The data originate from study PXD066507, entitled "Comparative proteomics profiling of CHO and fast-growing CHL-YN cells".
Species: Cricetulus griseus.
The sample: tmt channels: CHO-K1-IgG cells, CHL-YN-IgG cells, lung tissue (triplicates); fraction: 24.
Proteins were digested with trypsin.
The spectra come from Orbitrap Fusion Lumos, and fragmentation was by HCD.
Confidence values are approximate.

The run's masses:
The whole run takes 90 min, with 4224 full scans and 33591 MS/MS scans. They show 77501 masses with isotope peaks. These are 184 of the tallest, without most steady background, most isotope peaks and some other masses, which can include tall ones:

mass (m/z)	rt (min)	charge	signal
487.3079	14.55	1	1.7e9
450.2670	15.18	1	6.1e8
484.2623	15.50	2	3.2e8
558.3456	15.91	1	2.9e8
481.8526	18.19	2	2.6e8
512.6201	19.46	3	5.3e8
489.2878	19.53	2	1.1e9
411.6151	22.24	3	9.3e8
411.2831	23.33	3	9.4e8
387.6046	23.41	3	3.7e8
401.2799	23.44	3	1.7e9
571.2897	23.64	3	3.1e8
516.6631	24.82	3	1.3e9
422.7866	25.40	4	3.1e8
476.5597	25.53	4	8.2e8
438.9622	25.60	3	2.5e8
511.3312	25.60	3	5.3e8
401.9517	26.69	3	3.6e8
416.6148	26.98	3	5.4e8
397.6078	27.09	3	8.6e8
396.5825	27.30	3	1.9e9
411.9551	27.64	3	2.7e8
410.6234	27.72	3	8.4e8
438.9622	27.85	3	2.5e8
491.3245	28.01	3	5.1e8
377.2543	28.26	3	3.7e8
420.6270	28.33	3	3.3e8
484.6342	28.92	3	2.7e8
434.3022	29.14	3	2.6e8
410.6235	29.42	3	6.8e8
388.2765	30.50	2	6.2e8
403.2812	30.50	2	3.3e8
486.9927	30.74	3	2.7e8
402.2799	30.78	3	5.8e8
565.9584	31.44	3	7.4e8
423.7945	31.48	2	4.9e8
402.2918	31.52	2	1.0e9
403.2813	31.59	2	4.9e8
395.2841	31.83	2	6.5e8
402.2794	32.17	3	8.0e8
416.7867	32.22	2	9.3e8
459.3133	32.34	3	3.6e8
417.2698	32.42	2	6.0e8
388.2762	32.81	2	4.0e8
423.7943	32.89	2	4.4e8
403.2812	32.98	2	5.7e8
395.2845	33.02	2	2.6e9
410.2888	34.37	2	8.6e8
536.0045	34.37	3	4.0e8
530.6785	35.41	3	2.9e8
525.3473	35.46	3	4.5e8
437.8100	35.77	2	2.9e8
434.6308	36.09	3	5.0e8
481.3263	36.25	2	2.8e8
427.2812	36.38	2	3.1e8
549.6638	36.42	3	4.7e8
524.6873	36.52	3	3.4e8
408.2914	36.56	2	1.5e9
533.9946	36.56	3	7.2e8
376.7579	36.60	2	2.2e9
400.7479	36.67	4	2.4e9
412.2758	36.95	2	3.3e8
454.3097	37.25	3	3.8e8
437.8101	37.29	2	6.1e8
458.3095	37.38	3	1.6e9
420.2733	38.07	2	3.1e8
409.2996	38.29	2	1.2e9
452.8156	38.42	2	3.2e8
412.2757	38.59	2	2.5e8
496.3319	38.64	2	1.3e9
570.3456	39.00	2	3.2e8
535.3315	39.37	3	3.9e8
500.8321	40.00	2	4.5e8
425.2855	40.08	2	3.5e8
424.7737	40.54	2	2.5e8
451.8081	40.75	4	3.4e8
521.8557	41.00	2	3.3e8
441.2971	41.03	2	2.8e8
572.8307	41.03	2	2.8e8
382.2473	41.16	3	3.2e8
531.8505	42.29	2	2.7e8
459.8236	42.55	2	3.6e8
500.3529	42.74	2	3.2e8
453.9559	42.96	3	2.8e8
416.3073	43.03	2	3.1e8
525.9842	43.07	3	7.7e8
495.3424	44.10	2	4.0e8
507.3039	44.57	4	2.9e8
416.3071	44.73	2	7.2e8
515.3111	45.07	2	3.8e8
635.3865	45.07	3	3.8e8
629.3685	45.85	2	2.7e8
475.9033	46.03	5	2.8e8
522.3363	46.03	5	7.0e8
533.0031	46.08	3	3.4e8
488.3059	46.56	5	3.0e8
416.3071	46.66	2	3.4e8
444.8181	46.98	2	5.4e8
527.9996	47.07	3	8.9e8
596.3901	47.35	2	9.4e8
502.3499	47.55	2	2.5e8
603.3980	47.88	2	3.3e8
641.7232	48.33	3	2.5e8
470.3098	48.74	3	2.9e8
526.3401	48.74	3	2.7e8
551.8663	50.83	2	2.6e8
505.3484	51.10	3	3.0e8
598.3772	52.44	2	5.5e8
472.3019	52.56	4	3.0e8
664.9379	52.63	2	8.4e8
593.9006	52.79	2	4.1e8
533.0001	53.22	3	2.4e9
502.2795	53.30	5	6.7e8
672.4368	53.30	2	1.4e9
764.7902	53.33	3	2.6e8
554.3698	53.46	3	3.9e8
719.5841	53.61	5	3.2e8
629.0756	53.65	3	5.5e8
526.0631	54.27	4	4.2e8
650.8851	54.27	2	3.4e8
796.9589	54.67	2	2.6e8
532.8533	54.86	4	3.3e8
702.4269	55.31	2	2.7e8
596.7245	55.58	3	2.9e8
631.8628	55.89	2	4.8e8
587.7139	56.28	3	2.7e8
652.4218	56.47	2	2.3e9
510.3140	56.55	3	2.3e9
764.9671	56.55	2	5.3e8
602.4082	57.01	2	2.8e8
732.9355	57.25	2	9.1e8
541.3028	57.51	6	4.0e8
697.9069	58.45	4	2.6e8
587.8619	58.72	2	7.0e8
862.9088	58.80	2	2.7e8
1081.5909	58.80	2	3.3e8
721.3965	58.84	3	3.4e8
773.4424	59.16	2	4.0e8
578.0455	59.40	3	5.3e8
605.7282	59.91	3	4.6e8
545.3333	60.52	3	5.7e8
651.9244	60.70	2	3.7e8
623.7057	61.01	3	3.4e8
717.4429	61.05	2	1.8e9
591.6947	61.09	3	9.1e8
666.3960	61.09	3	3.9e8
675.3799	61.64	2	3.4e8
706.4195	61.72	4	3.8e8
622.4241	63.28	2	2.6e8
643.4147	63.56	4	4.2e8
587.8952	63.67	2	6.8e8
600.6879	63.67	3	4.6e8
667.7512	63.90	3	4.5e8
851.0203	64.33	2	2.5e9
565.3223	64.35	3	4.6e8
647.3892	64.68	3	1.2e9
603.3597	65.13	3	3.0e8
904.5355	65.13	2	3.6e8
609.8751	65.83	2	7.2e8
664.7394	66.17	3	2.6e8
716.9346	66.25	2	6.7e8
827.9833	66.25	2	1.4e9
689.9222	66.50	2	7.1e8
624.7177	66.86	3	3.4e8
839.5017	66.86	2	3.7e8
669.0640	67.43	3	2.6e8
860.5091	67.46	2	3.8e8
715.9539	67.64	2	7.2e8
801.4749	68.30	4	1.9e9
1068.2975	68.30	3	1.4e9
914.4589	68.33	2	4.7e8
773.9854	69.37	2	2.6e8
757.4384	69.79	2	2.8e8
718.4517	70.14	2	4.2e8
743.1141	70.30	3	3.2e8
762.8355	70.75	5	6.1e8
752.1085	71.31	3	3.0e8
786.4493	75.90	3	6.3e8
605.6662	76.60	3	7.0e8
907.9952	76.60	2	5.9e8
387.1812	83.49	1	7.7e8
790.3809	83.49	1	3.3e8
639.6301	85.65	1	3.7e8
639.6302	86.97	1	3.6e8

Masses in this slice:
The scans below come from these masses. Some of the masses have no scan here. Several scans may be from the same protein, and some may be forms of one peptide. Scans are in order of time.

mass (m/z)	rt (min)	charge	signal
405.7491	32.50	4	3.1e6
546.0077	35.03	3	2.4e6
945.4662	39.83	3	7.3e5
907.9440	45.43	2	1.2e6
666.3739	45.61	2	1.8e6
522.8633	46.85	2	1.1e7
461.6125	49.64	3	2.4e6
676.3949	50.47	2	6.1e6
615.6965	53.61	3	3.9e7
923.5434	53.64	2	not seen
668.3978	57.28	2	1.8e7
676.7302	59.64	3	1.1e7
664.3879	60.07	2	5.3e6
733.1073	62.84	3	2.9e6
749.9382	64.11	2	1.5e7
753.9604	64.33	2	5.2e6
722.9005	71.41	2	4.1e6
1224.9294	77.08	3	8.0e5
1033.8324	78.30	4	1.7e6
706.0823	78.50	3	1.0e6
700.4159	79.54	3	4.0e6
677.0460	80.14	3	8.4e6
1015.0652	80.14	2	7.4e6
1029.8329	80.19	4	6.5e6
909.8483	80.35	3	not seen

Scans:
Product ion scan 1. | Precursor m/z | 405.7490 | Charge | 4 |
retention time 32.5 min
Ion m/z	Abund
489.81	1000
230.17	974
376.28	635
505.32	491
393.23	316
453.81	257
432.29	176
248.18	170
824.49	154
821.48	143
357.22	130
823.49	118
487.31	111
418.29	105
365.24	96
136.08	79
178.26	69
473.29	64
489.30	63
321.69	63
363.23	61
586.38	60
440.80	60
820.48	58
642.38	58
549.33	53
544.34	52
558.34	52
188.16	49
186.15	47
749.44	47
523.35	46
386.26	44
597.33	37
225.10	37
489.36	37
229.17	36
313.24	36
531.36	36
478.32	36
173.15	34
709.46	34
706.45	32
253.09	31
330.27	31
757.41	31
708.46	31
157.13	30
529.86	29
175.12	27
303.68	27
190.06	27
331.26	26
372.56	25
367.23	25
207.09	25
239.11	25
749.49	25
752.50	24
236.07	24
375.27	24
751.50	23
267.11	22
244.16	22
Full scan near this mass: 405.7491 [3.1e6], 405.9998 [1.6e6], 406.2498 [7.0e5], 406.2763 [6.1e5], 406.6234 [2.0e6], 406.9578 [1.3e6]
ID: [TMT6plex]-YLK[TMT6plex]DHEK[TMT6plex] [95%]
Peaks accounted for: 136.08 [imm. Y] | 225.10 [int(DH-CO)] | 230.17 [cleaved tag] | 239.11 [int(HE-CO)] | 244.16 [y2-H2O^2] | 253.09 [int(DH)] | 267.11 [int(HE)] | 321.69 [y3^2] | 365.24 [a1] | 372.56 [b5^3] | 376.28 [y1] | 393.23 [b1] | 432.29 [b3^2] | 473.29 [int(K[TMT6plex]D)] | 478.32 [a2] | 487.31 [y2-H2O] | 489.81 [b4^2] | 505.32 [y2] | 549.33 [b5-H2O^2] | 558.34 [b5^2] | 586.38 [int(LK[TMT6plex]D)] | 642.38 [y3] | 757.41 [y4]

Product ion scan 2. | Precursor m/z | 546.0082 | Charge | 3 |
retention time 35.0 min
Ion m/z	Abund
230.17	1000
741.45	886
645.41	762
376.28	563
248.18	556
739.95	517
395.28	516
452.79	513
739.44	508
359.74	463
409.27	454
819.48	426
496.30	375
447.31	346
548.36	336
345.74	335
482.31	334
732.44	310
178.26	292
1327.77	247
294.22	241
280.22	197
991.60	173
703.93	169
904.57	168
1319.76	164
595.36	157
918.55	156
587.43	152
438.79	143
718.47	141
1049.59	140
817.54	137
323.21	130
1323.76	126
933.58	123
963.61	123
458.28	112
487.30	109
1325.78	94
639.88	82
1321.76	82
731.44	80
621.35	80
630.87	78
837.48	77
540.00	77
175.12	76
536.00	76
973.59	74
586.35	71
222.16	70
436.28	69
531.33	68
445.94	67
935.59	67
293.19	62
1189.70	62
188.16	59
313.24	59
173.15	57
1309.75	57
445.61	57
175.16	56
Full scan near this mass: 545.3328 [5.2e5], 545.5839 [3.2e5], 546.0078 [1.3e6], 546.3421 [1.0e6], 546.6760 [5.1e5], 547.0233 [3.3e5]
ID: [TMT6plex]-K[TMT6plex]MVSSPTAK[TMT6plex] [99%]
Peaks accounted for: 230.17 [cleaved tag] | 294.22 [b1^2] | 323.21 [y4^2] | 359.74 [b2^2] | 376.28 [y1] | 409.27 [b3^2] | 447.31 [y2] | 452.79 [b4^2] | 487.30 [b5-H2O^2] | 496.30 [b5^2] | 531.33 [y3-NH3] | 540.00 [precursor-H2O^3] | 548.36 [y3] | 586.35 [b7-H2O^2] | 587.43 [b1] | 595.36 [b7^2] | 630.87 [b8^2] | 645.41 [y4] | 718.47 [b2] | 732.44 [y5] | 817.54 [b3] | 819.48 [y6] | 904.57 [b4] | 918.55 [y7] | 963.61 [a5] | 973.59 [b5-H2O] | 991.60 [b5] | 1049.59 [y8] | 1189.70 [b7]

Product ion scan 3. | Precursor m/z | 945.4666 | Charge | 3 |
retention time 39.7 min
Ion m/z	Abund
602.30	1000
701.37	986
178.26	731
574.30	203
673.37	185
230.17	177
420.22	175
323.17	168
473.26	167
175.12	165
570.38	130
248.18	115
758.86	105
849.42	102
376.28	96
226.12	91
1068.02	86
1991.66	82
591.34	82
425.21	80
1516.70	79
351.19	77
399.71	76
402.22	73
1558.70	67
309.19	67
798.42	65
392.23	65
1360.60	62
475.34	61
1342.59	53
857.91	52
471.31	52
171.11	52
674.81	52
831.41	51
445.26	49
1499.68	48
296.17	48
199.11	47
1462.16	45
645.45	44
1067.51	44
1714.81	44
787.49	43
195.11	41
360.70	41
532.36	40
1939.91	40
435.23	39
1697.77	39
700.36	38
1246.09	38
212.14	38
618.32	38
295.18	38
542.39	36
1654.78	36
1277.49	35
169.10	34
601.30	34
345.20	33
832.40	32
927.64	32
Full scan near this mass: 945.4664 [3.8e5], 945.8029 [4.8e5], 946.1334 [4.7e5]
ID: [TMT6plex]-DGAEVPPPQPTPAGPETDEEPYRR [99%]
Peaks accounted for: 169.10 [int(PA)] | 171.11 [int(PT-CO)] | 175.12 [y1] | 195.11 [int(PP)] | 199.11 [int(PT)] | 226.12 [int(PQ)] | 230.17 [cleaved tag] | 296.17 [y4^2] | 323.17 [int(PPQ)] | 345.20 [b1] | 360.70 [y5^2] | 402.22 [b2] | 420.22 [int(PPPQ)] | 425.21 [y6^2] | 445.26 [a3] | 473.26 [b3] | 574.30 [y4-NH3] | 591.34 [y4] | 602.30 [b4] | 618.32 [int(PPPQPT)] | 673.37 [a5] | 674.81 [y11^2] | 701.37 [b5] | 758.86 [y13^2] | 798.42 [b6] | 831.41 [y6-H2O] | 832.40 [y6-NH3] | 849.42 [y6] | 857.91 [y15^2] | 1067.51 [y19^2] | 1068.02 [y19^2 M+1] | 1499.68 [y13-NH3] | 1516.70 [y13] | 1697.77 [y15-NH3] | 1714.81 [y15] | 1939.91 [y17]

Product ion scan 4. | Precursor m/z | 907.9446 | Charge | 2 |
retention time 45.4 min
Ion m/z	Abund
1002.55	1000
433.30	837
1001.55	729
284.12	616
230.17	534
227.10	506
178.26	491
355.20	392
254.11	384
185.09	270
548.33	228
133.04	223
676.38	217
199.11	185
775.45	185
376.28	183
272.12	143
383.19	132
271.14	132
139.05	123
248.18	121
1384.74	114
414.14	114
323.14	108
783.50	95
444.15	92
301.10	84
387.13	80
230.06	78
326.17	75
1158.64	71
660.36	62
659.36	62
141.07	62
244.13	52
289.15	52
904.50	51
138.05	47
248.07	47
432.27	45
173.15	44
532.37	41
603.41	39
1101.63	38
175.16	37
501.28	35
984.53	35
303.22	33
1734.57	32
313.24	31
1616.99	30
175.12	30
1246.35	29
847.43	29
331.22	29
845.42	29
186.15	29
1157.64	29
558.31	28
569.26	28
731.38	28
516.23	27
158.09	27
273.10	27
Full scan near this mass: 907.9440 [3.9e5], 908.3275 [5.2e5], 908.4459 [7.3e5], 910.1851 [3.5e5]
ID: [Acetyl]-AASC[Carbamidomethyl]PEGVPEVQDGK[TMT6plex] [99%]
Peaks accounted for: 133.04 [imm. C(cam)] | 185.09 [b2] | 230.17 [cleaved tag] | 244.13 [a3] | 254.11 [b3-H2O] | 272.12 [b3] | 284.12 [int(PEG)] | 326.17 [int(VPE)] | 376.28 [y1] | 383.19 [int(PEGV)] | 387.13 [int(C[Carbamidomethyl]PE)] | 414.14 [b4-H2O] | 433.30 [y2] | 444.15 [int(C[Carbamidomethyl]PEG)] | 501.28 [y7^2] | 548.33 [y3] | 569.26 [int(PEVQD)] | 659.36 [y4-NH3] | 676.38 [y4] | 775.45 [y5] | 904.50 [y6] | 984.53 [y7-NH3] | 1001.55 [y7] | 1157.64 [y9]

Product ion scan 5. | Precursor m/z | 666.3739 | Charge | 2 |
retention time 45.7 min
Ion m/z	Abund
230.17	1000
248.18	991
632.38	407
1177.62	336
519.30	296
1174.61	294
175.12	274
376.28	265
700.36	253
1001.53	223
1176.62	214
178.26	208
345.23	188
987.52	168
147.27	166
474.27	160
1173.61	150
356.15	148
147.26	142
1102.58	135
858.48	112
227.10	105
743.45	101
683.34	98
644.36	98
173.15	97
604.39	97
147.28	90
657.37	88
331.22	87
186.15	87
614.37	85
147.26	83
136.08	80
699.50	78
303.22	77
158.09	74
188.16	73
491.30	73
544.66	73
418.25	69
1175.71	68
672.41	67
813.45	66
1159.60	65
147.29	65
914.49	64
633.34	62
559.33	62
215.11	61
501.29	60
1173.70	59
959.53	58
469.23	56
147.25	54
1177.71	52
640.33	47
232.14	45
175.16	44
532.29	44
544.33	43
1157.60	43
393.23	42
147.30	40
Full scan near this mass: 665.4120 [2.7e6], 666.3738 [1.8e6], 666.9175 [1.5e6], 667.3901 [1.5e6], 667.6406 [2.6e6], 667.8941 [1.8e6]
ID: [TMT6plex]-TSTIPEELGR [99%]
Peaks accounted for: 158.09 [y1-NH3] | 175.12 [y1] | 215.11 [y2-NH3] | 230.17 [cleaved tag] | 232.14 [y2] | 303.22 [a1] | 331.22 [b1] | 345.23 [y3] | 356.15 [int(PEE)] | 418.25 [b2] | 469.23 [int(IPEE)] | 474.27 [y4] | 491.30 [a3] | 501.29 [b3-H2O] | 519.30 [b3] | 604.39 [a4] | 614.37 [b4-H2O] | 632.38 [b4] | 657.37 [precursor-H2O^2] | 683.34 [y6-NH3] | 700.36 [y6] | 813.45 [y7] | 858.48 [b6] | 914.49 [y8] | 959.53 [a7] | 987.52 [b7] | 1001.53 [y9]

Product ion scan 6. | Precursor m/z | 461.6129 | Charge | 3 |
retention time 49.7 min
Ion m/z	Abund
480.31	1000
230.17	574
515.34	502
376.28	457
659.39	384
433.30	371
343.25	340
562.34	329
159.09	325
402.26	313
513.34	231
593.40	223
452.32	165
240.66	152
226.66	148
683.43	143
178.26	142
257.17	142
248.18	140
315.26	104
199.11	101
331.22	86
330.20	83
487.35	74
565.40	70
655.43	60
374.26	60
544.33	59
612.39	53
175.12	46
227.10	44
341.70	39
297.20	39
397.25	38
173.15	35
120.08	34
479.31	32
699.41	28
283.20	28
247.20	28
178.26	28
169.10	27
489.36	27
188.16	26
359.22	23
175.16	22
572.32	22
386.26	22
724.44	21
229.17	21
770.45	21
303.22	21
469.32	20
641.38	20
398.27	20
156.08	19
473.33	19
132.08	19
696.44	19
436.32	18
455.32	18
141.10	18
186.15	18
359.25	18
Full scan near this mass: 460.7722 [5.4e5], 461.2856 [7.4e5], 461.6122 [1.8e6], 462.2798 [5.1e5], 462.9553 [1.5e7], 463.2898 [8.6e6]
ID: [TMT6plex]-LHLMPEGK[TMT6plex] [99%]
Peaks accounted for: 199.11 [int(PE-CO)] | 227.10 [int(PE)] | 230.17 [cleaved tag] | 240.66 [b2^2] | 297.20 [b3^2] | 315.26 [a1] | 330.20 [y4^2] | 343.25 [b1] | 359.25 [y1-NH3] | 376.28 [y1] | 433.30 [y2] | 452.32 [a2] | 480.31 [b2] | 544.33 [y3-H2O] | 562.34 [y3] | 565.40 [a3] | 593.40 [b3] | 641.38 [y4-H2O] | 659.39 [y4] | 696.44 [a4] | 724.44 [b4]

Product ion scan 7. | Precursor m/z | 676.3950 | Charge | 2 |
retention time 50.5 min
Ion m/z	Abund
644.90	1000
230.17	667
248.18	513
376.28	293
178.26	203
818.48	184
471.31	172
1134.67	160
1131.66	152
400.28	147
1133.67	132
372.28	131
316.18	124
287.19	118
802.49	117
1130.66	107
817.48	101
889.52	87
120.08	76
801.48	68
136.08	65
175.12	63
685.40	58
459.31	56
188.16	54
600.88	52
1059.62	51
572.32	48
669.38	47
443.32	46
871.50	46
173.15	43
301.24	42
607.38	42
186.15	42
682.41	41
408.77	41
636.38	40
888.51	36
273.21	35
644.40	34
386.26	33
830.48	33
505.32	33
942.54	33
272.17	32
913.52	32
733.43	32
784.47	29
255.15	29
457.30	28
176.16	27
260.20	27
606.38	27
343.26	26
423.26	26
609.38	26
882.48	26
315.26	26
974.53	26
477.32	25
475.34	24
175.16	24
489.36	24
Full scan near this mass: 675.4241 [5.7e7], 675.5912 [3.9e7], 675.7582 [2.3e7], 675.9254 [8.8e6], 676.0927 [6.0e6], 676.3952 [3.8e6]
ID: [TMT6plex]-GIAPNFM[Oxidation]K[TMT6plex] [95%]
Peaks accounted for: 120.08 [imm. F] | 230.17 [cleaved tag] | 287.19 [b1] | 372.28 [a2] | 376.28 [y1] | 400.28 [b2] | 443.32 [a3] | 459.31 [y2-CH4SO] | 471.31 [b3] | 606.38 [y3-CH4SO] | 644.40 [precursor-CH4SO^2] | 682.41 [b5] | 817.48 [y5-CH4SO] | 888.51 [y6-CH4SO]

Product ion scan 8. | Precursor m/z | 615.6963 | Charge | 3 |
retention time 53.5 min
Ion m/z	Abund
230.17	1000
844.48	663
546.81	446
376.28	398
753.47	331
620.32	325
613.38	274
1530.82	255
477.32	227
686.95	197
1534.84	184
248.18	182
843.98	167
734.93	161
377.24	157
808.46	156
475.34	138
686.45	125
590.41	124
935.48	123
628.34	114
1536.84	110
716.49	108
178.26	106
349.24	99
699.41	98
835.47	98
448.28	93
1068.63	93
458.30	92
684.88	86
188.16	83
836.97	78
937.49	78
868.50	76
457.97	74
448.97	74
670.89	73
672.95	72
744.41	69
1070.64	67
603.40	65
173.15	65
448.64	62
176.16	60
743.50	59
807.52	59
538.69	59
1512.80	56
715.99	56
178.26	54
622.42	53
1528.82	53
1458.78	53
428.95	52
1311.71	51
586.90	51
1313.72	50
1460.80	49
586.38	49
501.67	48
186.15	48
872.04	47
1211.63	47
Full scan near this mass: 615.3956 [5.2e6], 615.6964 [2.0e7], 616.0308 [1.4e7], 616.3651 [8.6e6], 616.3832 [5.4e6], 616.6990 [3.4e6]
ID: [TMT6plex]-FAGDK[TMT6plex]DYLTK[TMT6plex] [99%]
Peaks accounted for: 230.17 [cleaved tag] | 349.24 [a1] | 376.28 [y1] | 377.24 [b1] | 448.28 [b2] | 477.32 [y2] | 546.81 [b6^2] | 590.41 [y3] | 613.38 [y6^2] | 620.32 [b4] | 628.34 [b7^2] | 684.88 [b8^2] | 699.41 [y8^2] | 734.93 [y9^2] | 753.47 [y4] | 868.50 [y5]

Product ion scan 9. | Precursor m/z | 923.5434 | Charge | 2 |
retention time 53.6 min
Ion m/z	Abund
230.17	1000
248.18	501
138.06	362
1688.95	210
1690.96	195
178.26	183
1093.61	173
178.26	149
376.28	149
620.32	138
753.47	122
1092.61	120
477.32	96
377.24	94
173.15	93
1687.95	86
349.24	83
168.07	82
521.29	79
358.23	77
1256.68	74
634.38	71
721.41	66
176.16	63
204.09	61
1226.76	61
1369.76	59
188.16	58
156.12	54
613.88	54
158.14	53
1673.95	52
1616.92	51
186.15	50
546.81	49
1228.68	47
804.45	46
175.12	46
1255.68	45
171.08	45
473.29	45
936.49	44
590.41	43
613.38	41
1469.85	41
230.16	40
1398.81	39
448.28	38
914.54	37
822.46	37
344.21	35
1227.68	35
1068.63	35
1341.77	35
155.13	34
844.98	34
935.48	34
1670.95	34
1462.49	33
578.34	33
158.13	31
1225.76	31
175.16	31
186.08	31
ID: [TMT6plex]-FAGDK[TMT6plex]DYLTK[TMT6plex] as its M+1 isotope [99%]
Peaks accounted for: 230.17 [cleaved tag] | 349.24 [a1] | 376.28 [y1] | 377.24 [b1] | 448.28 [b2] | 477.32 [y2] | 546.81 [b6^2] | 590.41 [y3] | 613.38 [y6^2] | 613.88 [y6^2 M+1] | 620.32 [b4] | 753.47 [y4] | 1092.61 [b6] | 1093.61 [b6 M+1] | 1225.76 [y6] | 1226.76 [y6 M+1] | 1227.68 [a7] | 1228.68 [a7 M+1] | 1255.68 [b7] | 1256.68 [b7 M+1]

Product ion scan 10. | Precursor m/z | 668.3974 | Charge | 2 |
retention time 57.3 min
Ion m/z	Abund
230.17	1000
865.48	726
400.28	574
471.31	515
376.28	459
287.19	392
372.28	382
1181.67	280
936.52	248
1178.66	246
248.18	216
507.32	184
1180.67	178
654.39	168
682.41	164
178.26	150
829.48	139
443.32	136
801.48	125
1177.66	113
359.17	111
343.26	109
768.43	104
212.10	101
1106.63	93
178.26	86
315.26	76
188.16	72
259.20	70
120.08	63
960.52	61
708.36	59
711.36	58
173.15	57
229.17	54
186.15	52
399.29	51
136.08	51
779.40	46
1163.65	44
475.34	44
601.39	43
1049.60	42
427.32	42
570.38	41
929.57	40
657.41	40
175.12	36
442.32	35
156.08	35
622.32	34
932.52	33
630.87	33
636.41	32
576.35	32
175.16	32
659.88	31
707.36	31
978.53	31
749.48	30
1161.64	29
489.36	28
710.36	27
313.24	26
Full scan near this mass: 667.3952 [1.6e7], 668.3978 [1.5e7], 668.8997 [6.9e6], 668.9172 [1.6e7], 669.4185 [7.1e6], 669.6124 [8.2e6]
Relative to scan 7, the neutral mass is about 16.00 Da lighter. Shared peaks include that scan's b1, b2, b3, b5 and y1.
ID: [TMT6plex]-GIAPNFMK[TMT6plex] [98%]
Peaks accounted for: 120.08 [imm. F] | 212.10 [int(PN)] | 230.17 [cleaved tag] | 259.20 [a1] | 287.19 [b1] | 359.17 [int(PNF)] | 372.28 [a2] | 376.28 [y1] | 400.28 [b2] | 443.32 [a3] | 471.31 [b3] | 507.32 [y2] | 654.39 [y3] | 659.88 [precursor-NH3^2] | 682.41 [b5] | 768.43 [y4] | 801.48 [a6] | 829.48 [b6] | 865.48 [y5] | 932.52 [a7] | 936.52 [y6] | 960.52 [b7] | 1049.60 [y7]

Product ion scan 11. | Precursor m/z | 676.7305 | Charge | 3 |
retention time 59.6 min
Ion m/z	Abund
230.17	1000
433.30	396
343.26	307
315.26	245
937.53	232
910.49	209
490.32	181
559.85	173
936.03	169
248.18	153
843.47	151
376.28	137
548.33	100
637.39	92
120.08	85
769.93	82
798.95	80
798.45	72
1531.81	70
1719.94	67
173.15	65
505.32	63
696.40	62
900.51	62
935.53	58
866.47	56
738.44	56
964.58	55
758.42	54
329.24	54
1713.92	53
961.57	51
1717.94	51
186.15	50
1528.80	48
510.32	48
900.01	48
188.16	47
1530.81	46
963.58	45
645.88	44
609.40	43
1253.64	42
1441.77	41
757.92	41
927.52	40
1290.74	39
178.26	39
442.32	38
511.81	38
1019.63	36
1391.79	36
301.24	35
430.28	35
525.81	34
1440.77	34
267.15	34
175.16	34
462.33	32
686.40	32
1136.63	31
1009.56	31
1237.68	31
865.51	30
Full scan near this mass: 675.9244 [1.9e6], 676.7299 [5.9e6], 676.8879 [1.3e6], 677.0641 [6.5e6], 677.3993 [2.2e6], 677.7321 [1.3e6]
ID: [TMT6plex]-IFFTGDVNK[TMT6plex]DGK[TMT6plex] [99%]
Peaks accounted for: 120.08 [imm. F] | 230.17 [cleaved tag] | 315.26 [a1] | 343.26 [b1] | 376.28 [y1] | 433.30 [y2] | 462.33 [a2] | 490.32 [b2] | 510.32 [y5^2] | 548.33 [y3] | 559.85 [y6^2] | 609.40 [a3] | 637.39 [b3] | 645.88 [y8^2] | 686.40 [int(DVNK[TMT6plex])] | 696.40 [y9^2] | 738.44 [b4] | 769.93 [y10^2] | 798.45 [b10^2] | 798.95 [b10^2 M+1] | 843.47 [y11^2] | 910.49 [b6] | 1009.56 [b7] | 1019.63 [y5] | 1290.74 [y8] | 1391.79 [y9]

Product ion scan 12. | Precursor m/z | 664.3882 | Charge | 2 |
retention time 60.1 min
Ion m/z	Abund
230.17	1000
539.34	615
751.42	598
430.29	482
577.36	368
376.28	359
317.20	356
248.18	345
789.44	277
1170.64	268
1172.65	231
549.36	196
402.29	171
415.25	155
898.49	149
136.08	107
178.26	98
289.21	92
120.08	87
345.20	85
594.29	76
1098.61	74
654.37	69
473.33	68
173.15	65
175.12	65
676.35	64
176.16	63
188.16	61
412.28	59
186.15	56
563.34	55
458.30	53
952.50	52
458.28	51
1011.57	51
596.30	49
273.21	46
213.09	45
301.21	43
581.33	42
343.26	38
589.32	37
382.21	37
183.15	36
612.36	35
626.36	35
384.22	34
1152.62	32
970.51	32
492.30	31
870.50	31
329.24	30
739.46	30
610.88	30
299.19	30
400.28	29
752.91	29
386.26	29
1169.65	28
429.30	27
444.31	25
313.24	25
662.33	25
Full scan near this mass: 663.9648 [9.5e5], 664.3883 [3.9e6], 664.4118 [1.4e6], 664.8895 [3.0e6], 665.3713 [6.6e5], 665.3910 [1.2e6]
ID: [TMT6plex]-SLFPDYK[TMT6plex] [90%]
Peaks accounted for: 120.08 [imm. F] | 136.08 [imm. Y] | 213.09 [int(PD)] | 230.17 [cleaved tag] | 289.21 [a1] | 317.20 [b1] | 376.28 [y1] | 402.29 [a2] | 412.28 [b2-H2O] | 430.29 [b2] | 539.34 [y2] | 549.36 [a3] | 577.36 [b3] | 654.37 [y3] | 751.42 [y4] | 789.44 [b5] | 898.49 [y5] | 952.50 [b6] | 1011.57 [y6]

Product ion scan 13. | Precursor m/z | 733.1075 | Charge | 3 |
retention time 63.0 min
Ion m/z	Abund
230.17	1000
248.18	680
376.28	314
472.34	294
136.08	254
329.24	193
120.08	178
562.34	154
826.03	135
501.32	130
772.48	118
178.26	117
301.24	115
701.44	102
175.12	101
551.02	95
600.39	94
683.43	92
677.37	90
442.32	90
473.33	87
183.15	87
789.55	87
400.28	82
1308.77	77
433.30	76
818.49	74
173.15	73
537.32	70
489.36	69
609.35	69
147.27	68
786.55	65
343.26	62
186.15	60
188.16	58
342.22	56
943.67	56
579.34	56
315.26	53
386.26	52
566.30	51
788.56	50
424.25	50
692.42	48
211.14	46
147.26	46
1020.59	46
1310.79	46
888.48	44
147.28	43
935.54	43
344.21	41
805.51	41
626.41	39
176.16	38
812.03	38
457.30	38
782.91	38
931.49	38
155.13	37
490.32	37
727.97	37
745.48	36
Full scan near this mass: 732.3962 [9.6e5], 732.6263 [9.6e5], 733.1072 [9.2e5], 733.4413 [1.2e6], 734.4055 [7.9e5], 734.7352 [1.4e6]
ID: [TMT6plex]-VYSILGSTLK[TMT6plex]N[Deamidated]EGK[TMT6plex] [99%]
Peaks accounted for: 136.08 [imm. Y] | 230.17 [cleaved tag] | 301.24 [a1] | 329.24 [b1] | 376.28 [y1] | 433.30 [y2] | 562.34 [y3] | 579.34 [b3] | 677.37 [y4] | 692.42 [b4] | 805.51 [b5] | 818.49 [b11^2]

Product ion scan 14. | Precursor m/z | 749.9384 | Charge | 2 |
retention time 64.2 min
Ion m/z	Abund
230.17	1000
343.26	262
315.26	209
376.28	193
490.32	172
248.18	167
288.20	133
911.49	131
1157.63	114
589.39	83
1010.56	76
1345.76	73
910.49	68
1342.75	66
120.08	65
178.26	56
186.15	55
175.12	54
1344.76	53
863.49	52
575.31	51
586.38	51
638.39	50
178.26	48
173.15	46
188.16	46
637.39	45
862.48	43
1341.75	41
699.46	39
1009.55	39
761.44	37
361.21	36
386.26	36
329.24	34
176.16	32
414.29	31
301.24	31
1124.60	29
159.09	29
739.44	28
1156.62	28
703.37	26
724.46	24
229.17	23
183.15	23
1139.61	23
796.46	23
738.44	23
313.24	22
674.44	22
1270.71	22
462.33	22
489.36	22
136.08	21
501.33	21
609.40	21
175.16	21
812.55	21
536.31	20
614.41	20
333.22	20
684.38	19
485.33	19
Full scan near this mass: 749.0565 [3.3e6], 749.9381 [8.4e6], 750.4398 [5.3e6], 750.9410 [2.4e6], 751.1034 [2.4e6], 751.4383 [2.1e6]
Relative to scan 11, the neutral mass is about 529.31 Da lighter. Recurring here: scan 11's b1, b2, b3, b4, b6, b7 and y1. Moved by the same mass: that scan's y8 to 761.44 (y5 here), y9 to 862.48 (y6 here).
ID: [TMT6plex]-IFFTGDVNK[TMT6plex] [99%]
Peaks accounted for: 120.08 [imm. F] | 230.17 [cleaved tag] | 315.26 [a1] | 343.26 [b1] | 376.28 [y1] | 462.33 [a2] | 490.32 [b2] | 589.39 [y3] | 609.40 [a3] | 637.39 [b3] | 738.44 [b4] | 761.44 [y5] | 862.48 [y6] | 910.49 [b6] | 1009.55 [b7] | 1156.62 [y8]
Likely co-fragmented peptide: [TMT6plex]-IAATILTSPDLR [z=2] - 175.12 [y1] | 288.20 [y2] | 414.29 [b2] | 485.33 [b3] | 586.38 [b4] | 699.46 [b5] | 812.55 [b6]

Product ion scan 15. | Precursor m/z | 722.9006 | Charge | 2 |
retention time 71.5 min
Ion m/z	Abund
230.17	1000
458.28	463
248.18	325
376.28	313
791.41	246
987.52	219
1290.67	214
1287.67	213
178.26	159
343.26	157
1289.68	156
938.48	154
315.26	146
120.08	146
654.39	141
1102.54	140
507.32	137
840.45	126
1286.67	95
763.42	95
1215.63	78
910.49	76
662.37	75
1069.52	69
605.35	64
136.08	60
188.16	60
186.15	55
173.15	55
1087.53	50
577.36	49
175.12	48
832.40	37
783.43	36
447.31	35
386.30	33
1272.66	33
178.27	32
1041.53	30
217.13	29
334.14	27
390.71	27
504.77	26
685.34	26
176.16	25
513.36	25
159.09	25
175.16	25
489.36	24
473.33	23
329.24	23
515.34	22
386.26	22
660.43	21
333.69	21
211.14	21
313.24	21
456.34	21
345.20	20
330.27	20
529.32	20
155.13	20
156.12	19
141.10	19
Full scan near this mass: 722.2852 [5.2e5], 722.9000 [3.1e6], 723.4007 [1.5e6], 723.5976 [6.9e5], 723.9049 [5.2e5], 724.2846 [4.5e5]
ID: [TMT6plex]-LDFGEFMK[TMT6plex] [99%]
Peaks accounted for: 120.08 [imm. F] | 230.17 [cleaved tag] | 315.26 [a1] | 334.14 [int(FGE)] | 343.26 [b1] | 376.28 [y1] | 458.28 [b2] | 507.32 [y2] | 577.36 [a3] | 605.35 [b3] | 654.39 [y3] | 662.37 [b4] | 763.42 [a5] | 783.43 [y4] | 791.41 [b5] | 840.45 [y5] | 910.49 [a6] | 938.48 [b6] | 987.52 [y6] | 1041.53 [a7] | 1069.52 [b7] | 1102.54 [y7]

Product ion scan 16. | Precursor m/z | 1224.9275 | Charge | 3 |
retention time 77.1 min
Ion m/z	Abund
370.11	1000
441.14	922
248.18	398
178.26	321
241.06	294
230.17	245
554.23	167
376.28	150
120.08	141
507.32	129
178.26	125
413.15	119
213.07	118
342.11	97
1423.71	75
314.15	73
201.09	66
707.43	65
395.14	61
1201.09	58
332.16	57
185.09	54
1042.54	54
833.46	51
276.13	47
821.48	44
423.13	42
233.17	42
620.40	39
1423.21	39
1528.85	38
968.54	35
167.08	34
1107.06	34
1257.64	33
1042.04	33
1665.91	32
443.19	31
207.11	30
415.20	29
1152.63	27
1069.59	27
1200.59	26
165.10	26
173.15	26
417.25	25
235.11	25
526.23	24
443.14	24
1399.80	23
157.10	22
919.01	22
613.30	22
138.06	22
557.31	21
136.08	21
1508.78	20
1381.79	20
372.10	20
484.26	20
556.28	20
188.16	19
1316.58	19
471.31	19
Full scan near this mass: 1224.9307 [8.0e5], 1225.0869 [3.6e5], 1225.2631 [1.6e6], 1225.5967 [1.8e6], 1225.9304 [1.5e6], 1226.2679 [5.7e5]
ID: not identified

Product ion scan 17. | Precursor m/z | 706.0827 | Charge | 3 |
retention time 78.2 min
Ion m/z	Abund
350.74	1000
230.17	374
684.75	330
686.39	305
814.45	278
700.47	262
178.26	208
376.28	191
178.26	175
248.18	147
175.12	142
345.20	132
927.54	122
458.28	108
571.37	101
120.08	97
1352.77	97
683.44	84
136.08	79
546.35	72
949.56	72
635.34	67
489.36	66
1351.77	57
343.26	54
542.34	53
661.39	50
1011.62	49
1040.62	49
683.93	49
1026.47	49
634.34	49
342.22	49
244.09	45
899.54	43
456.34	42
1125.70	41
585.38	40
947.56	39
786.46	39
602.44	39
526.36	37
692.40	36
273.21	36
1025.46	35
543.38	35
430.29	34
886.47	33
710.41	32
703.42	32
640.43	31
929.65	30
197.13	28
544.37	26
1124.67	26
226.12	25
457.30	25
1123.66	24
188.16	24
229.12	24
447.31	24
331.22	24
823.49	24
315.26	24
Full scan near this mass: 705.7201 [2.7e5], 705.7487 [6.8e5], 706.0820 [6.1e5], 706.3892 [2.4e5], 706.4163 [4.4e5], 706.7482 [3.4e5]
ID: [TMT6plex]-DLLDQILM[Oxidation]LDPAK[TMT6plex]R as its M+1 isotope [99%]
Peaks accounted for: 175.12 [y1] | 229.12 [int(LD)] | 230.17 [cleaved tag] | 244.09 [int(DQ)] | 342.22 [y4-NH3^2] | 345.20 [b1] | 350.74 [y4^2] | 430.29 [a2] | 458.28 [b2] | 526.36 [int(PAK[TMT6plex])] | 571.37 [b3] | 683.44 [y4-NH3] | 686.39 [b4] | 700.47 [y4] | 786.46 [a5] | 814.45 [b5] | 899.54 [a6] | 927.54 [b6] | 1011.62 [y7-CH4SO] | 1040.62 [b7] | 1123.66 [b8-CH4SO] | 1124.67 [b8-CH4SO M+1] | 1351.77 [b10-CH4SO] | 1352.77 [b10-CH4SO M+1]

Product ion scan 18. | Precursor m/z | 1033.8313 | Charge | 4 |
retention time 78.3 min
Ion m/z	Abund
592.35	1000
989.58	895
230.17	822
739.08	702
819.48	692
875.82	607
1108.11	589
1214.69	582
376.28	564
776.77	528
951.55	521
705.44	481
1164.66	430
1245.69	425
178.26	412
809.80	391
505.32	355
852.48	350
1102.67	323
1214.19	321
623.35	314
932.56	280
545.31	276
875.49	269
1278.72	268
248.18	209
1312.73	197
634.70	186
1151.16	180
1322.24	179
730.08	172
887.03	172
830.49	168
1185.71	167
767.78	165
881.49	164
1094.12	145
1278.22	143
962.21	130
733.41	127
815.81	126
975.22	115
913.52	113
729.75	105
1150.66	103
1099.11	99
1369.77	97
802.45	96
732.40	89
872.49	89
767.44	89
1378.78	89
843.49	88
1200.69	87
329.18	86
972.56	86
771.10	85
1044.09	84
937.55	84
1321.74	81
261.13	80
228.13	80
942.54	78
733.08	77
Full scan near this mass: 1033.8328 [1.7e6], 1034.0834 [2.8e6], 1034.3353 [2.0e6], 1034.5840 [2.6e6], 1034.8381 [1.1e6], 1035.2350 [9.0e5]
ID: [TMT6plex]-SLDK[TMT6plex]NNDGK[TMT6plex]IEPSEIVQSLQM[Oxidation]LGLNLSEK[TMT6plex] [99%]
Peaks accounted for: 228.13 [int(VQ)] | 230.17 [cleaved tag] | 261.13 [int(M[Oxidation]L)] | 329.18 [int(QSL)] | 376.28 [y1] | 505.32 [y2] | 545.31 [b3] | 592.35 [y3] | 623.35 [b7^2] | 634.70 [b11^3] | 705.44 [y4] | 739.08 [b14^3] | 776.77 [b15^3] | 802.45 [y5-NH3] | 809.80 [b16^3] | 819.48 [y5] | 830.49 [b9^2] | 852.48 [b17^3] | 881.49 [b18^3] | 887.03 [b10^2] | 932.56 [y6] | 942.54 [b11-H2O^2] | 951.55 [b11^2] | 972.56 [y7-NH3] | 989.58 [y7] | 1099.11 [b14-H2O^2] | 1102.67 [y8] | 1108.11 [b14^2] | 1164.66 [b15^2] | 1185.71 [y9-CH4SO] | 1214.19 [b16^2] | 1214.69 [b16^2 M+1] | 1245.69 [b7] | 1278.22 [b17^2] | 1278.72 [b17^2 M+1] | 1312.73 [b18-H2O^2] | 1321.74 [b18^2] | 1322.24 [b18^2 M+1] | 1369.77 [b19-NH3^2]

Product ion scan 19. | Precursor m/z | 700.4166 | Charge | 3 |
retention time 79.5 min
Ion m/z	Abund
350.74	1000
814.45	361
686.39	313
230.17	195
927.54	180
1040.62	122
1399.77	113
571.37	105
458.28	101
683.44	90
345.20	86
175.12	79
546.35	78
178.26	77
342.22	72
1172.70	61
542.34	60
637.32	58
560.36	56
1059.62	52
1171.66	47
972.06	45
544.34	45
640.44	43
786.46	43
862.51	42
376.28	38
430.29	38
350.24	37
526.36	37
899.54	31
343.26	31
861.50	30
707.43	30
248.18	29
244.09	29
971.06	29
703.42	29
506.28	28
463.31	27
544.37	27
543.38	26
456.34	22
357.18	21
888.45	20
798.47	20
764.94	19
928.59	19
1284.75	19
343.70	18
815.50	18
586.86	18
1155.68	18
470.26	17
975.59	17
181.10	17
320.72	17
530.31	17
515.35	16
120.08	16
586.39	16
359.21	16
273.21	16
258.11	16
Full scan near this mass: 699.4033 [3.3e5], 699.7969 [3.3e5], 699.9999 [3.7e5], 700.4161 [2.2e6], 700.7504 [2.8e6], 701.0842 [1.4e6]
ID: [TMT6plex]-DLLDQILMLDPAK[TMT6plex]R [99%]
Peaks accounted for: 175.12 [y1] | 230.17 [cleaved tag] | 244.09 [int(DQ)] | 342.22 [y4-NH3^2] | 345.20 [b1] | 350.74 [y4^2] | 357.18 [int(LDQ)] | 430.29 [a2] | 458.28 [b2] | 470.26 [int(LLDQ)] | 515.35 [y2-NH3] | 526.36 [int(PAK[TMT6plex])] | 530.31 [y7^2] | 571.37 [b3] | 586.39 [y3-NH3] | 586.86 [y8^2] | 683.44 [y4-NH3] | 686.39 [b4] | 707.43 [y10^2] | 764.94 [y11^2] | 786.46 [a5] | 798.47 [y5-NH3] | 814.45 [b5] | 815.50 [y5] | 899.54 [a6] | 927.54 [b6] | 928.59 [y6] | 1040.62 [b7] | 1059.62 [y7] | 1155.68 [y8-NH3] | 1171.66 [b8] | 1172.70 [y8] | 1284.75 [b9] | 1399.77 [b10]

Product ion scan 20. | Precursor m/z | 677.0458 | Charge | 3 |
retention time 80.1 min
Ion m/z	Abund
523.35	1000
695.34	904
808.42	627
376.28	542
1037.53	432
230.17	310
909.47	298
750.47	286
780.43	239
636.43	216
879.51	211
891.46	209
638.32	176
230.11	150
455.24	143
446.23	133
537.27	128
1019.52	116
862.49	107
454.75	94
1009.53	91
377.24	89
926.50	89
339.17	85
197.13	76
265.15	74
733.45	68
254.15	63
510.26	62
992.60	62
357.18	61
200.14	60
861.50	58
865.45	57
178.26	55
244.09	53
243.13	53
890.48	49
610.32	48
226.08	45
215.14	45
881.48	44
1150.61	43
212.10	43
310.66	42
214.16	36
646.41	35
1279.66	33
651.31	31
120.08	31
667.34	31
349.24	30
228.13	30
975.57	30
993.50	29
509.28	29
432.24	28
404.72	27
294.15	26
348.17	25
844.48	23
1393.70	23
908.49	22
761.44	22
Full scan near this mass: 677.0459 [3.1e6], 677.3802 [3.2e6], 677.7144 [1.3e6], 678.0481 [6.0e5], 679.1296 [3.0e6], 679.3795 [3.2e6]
ID: [TMT6plex]-FC[Carbamidomethyl]TGLTQIENLFK[TMT6plex] [99%]
Peaks accounted for: 120.08 [imm. F] | 197.13 [int(LT-H2O)] | 200.14 [int(NL-CO)] | 212.10 [int(TQ-H2O)] | 215.14 [int(LT)] | 226.08 [int(EN-H2O)] | 228.13 [int(NL)] | 230.11 [int(TQ)] | 230.17 [cleaved tag] | 243.13 [int(IE)] | 244.09 [int(EN)] | 339.17 [int(IEN-H2O)] | 349.24 [a1] | 357.18 [int(IEN)] | 376.28 [y1] | 377.24 [b1] | 509.28 [a2] | 523.35 [y2] | 537.27 [b2] | 610.32 [a3] | 636.43 [y3] | 638.32 [b3] | 667.34 [a4] | 695.34 [b4] | 733.45 [y4-NH3] | 750.47 [y4] | 780.43 [a5] | 808.42 [b5] | 861.50 [y5-H2O] | 862.49 [y5-NH3] | 879.51 [y5] | 881.48 [a6] | 891.46 [b6-H2O] | 909.47 [b6] | 975.57 [y6-NH3] | 992.60 [y6] | 1009.53 [a7] | 1019.52 [b7-H2O] | 1037.53 [b7] | 1150.61 [b8] | 1279.66 [b9] | 1393.70 [b10]

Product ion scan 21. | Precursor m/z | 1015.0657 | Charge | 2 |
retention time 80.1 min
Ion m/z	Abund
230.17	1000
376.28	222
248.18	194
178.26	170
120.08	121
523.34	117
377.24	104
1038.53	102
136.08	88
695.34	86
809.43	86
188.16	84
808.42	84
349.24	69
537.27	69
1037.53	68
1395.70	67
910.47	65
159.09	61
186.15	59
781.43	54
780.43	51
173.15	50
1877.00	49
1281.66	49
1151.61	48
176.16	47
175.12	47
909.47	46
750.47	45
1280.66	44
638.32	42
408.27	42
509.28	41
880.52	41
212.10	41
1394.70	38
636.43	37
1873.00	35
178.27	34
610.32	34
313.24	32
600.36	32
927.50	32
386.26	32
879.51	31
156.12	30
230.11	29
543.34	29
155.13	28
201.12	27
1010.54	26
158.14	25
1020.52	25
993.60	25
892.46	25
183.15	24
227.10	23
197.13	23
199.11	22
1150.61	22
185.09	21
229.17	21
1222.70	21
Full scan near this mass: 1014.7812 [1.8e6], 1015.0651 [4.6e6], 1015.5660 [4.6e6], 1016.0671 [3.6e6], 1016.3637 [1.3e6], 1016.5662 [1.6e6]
Same neutral mass as scan 20, at another charge and at about the same time. The peaks in common include that scan's b6, b7, b8, y1, y2, y3, y4 and y5.
ID: [TMT6plex]-FC[Carbamidomethyl]TGLTQIENLFK[TMT6plex] [99%]
Peaks accounted for: 120.08 [imm. F] | 230.17 [cleaved tag] | 349.24 [a1] | 376.28 [y1] | 377.24 [b1] | 509.28 [a2] | 523.34 [y2] | 537.27 [b2] | 610.32 [a3] | 636.43 [y3] | 638.32 [b3] | 695.34 [b4] | 750.47 [y4] | 780.43 [a5] | 808.42 [b5] | 809.43 [b5 M+1] | 879.51 [y5] | 909.47 [b6] | 1037.53 [b7] | 1150.61 [b8]

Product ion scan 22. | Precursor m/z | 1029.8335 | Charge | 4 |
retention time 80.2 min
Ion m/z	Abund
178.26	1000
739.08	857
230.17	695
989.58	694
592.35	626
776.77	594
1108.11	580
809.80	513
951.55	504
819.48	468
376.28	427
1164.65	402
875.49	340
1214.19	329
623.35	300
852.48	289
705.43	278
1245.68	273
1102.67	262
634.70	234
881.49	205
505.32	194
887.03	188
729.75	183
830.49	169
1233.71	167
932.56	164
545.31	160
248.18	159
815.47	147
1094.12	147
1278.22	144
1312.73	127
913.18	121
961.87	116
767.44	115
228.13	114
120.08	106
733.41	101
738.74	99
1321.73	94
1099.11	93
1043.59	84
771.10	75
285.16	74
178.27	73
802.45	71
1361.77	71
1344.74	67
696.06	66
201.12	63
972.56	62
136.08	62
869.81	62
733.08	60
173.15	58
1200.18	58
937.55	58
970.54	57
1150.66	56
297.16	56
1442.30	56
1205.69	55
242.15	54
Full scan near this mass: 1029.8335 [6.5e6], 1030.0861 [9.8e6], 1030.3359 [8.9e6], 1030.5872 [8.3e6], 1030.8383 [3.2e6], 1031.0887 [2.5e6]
Compared with scan 18, this peptide measures about 15.99 Da lighter. Recurring here: that scan's y1, y2, y3, y4, y5, y6, y7 and y8.
ID: [TMT6plex]-SLDK[TMT6plex]NNDGK[TMT6plex]IEPSEIVQSLQMLGLNLSEK[TMT6plex] [99%]
Peaks accounted for: 201.12 [int(SL)] | 228.13 [int(VQ)] | 230.17 [cleaved tag] | 242.15 [int(LQ)] | 285.16 [int(GLN)] | 376.28 [y1] | 505.32 [y2] | 545.31 [b3] | 592.35 [y3] | 623.35 [b7^2] | 634.70 [b11^3] | 696.06 [b13^3] | 705.43 [y4] | 739.08 [b14^3] | 776.77 [b15^3] | 802.45 [y5-NH3] | 809.80 [b16^3] | 819.48 [y5] | 830.49 [b9^2] | 852.48 [b17^3] | 881.49 [b18^3] | 887.03 [b10^2] | 932.56 [y6] | 951.55 [b11^2] | 961.87 [b20^3] | 972.56 [y7-NH3] | 989.58 [y7] | 1043.59 [b13^2] | 1099.11 [b14-H2O^2] | 1102.67 [y8] | 1108.11 [b14^2] | 1164.65 [b15^2] | 1214.19 [b16^2] | 1233.71 [y9] | 1245.68 [b7] | 1278.22 [b17^2] | 1312.73 [b18-H2O^2] | 1321.73 [b18^2] | 1344.74 [y10-NH3] | 1361.77 [y10] | 1442.30 [b20^2]

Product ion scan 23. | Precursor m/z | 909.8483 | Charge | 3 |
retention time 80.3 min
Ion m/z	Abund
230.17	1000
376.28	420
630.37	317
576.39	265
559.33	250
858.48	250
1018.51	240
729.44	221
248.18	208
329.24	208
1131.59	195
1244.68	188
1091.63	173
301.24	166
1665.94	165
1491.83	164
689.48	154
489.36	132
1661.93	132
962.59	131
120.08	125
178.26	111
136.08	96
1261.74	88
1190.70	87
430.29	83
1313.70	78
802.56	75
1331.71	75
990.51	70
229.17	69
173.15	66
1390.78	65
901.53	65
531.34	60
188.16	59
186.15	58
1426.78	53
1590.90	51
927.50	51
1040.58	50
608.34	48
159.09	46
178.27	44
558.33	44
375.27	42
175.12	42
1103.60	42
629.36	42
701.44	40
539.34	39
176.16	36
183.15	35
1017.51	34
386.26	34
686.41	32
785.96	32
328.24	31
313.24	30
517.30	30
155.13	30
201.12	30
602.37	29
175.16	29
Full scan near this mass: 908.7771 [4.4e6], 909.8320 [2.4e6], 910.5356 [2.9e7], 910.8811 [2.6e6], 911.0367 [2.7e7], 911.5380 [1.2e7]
ID: [TMT6plex]-WTPDK[TMT6plex]EILQ[Deamidated]ALDTAFYK[TMT6plex] [75%] or [TMT6plex]-WTPDK[TMT6plex]EILQALDTAFYK[TMT6plex] as its M+1 isotope [10%] or none of these [15%]
A deamidated peptide is hard to tell from a heavier isotope of the unmodified one.
Fragments explained for the leading candidate: 120.08 [imm. F] | 136.08 [imm. Y] | 159.09 [imm. W] | 230.17 [cleaved tag] | 376.28 [y1] | 517.30 [b2] | 539.34 [y2] | 608.34 [b6^2] | 686.41 [y3]

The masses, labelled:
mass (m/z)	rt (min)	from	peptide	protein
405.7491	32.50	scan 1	[TMT6plex]-YLK[TMT6plex]DHEK[TMT6plex]	Slc25a24
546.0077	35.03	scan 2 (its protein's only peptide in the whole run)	[TMT6plex]-K[TMT6plex]MVSSPTAK[TMT6plex]	G-rich sequence factor 1 (G3I4B6) (rests on one peptide)
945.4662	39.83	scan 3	[TMT6plex]-DGAEVPPPQPTPAGPETDEEPYRR	Mtx1
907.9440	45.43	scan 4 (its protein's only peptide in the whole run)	[Acetyl]-AASC[Carbamidomethyl]PEGVPEVQDGK[TMT6plex]	Mettl2a (rests on one peptide)
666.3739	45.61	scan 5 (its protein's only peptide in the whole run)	[TMT6plex]-TSTIPEELGR	Atp9b (rests on one peptide)
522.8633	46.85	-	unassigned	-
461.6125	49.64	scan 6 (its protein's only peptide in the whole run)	[TMT6plex]-LHLMPEGK[TMT6plex]	Bphl (rests on one peptide)
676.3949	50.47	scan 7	[TMT6plex]-GIAPNFM[Oxidation]K[TMT6plex]	Slc25a24
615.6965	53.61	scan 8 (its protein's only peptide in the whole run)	[TMT6plex]-FAGDK[TMT6plex]DYLTK[TMT6plex]	Protein S100-A10 (A0A061IKI0) (rests on one peptide)
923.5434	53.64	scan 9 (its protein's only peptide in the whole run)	[TMT6plex]-FAGDK[TMT6plex]DYLTK[TMT6plex] as its M+1 isotope	Protein S100-A10 (A0A061IKI0) (rests on one peptide)
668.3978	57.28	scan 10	[TMT6plex]-GIAPNFMK[TMT6plex]	Slc25a24
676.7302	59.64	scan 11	[TMT6plex]-IFFTGDVNK[TMT6plex]DGK[TMT6plex]	Slc25a24
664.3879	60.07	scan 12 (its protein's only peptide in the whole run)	[TMT6plex]-SLFPDYK[TMT6plex]	Guanine deaminase (A0A061ID32) (rests on one peptide)
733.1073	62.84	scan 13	[TMT6plex]-VYSILGSTLK[TMT6plex]N[Deamidated]EGK[TMT6plex]	Wdr1
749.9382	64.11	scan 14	[TMT6plex]-IFFTGDVNK[TMT6plex]	Slc25a24
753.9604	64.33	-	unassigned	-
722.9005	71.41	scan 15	[TMT6plex]-LDFGEFMK[TMT6plex]	Slc25a24
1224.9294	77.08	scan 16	unassigned	-
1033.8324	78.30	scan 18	[TMT6plex]-SLDK[TMT6plex]NNDGK[TMT6plex]IEPSEIVQSLQM[Oxidation]LGLNLSEK[TMT6plex]	Slc25a24
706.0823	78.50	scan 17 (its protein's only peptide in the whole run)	[TMT6plex]-DLLDQILM[Oxidation]LDPAK[TMT6plex]R as its M+1 isotope	Serine/threonine-protein kinase PRP4 homolog (A0A061IBE6) (rests on one peptide)
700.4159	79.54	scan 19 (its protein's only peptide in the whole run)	[TMT6plex]-DLLDQILMLDPAK[TMT6plex]R	Serine/threonine-protein kinase PRP4 homolog (A0A061IBE6) (rests on one peptide)
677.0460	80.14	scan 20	[TMT6plex]-FC[Carbamidomethyl]TGLTQIENLFK[TMT6plex]	Ckb
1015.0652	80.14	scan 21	[TMT6plex]-FC[Carbamidomethyl]TGLTQIENLFK[TMT6plex]	Ckb
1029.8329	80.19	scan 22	[TMT6plex]-SLDK[TMT6plex]NNDGK[TMT6plex]IEPSEIVQSLQMLGLNLSEK[TMT6plex]	Slc25a24
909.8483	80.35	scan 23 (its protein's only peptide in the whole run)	[TMT6plex]-WTPDK[TMT6plex]EILQ[Deamidated]ALDTAFYK[TMT6plex] (uncertain)	Ro60 (rests on one peptide)

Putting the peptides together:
- Scans 1, 7, 10, 11, 14, 15, 18 and 22: 6 peptides of Mitochondrial adenyl nucleotide antiporter SLC25A24 (Slc25a24, A0A8C2MCZ0). These scans cover residues 63-89, 97-125 and 444-451 of its 475 residues.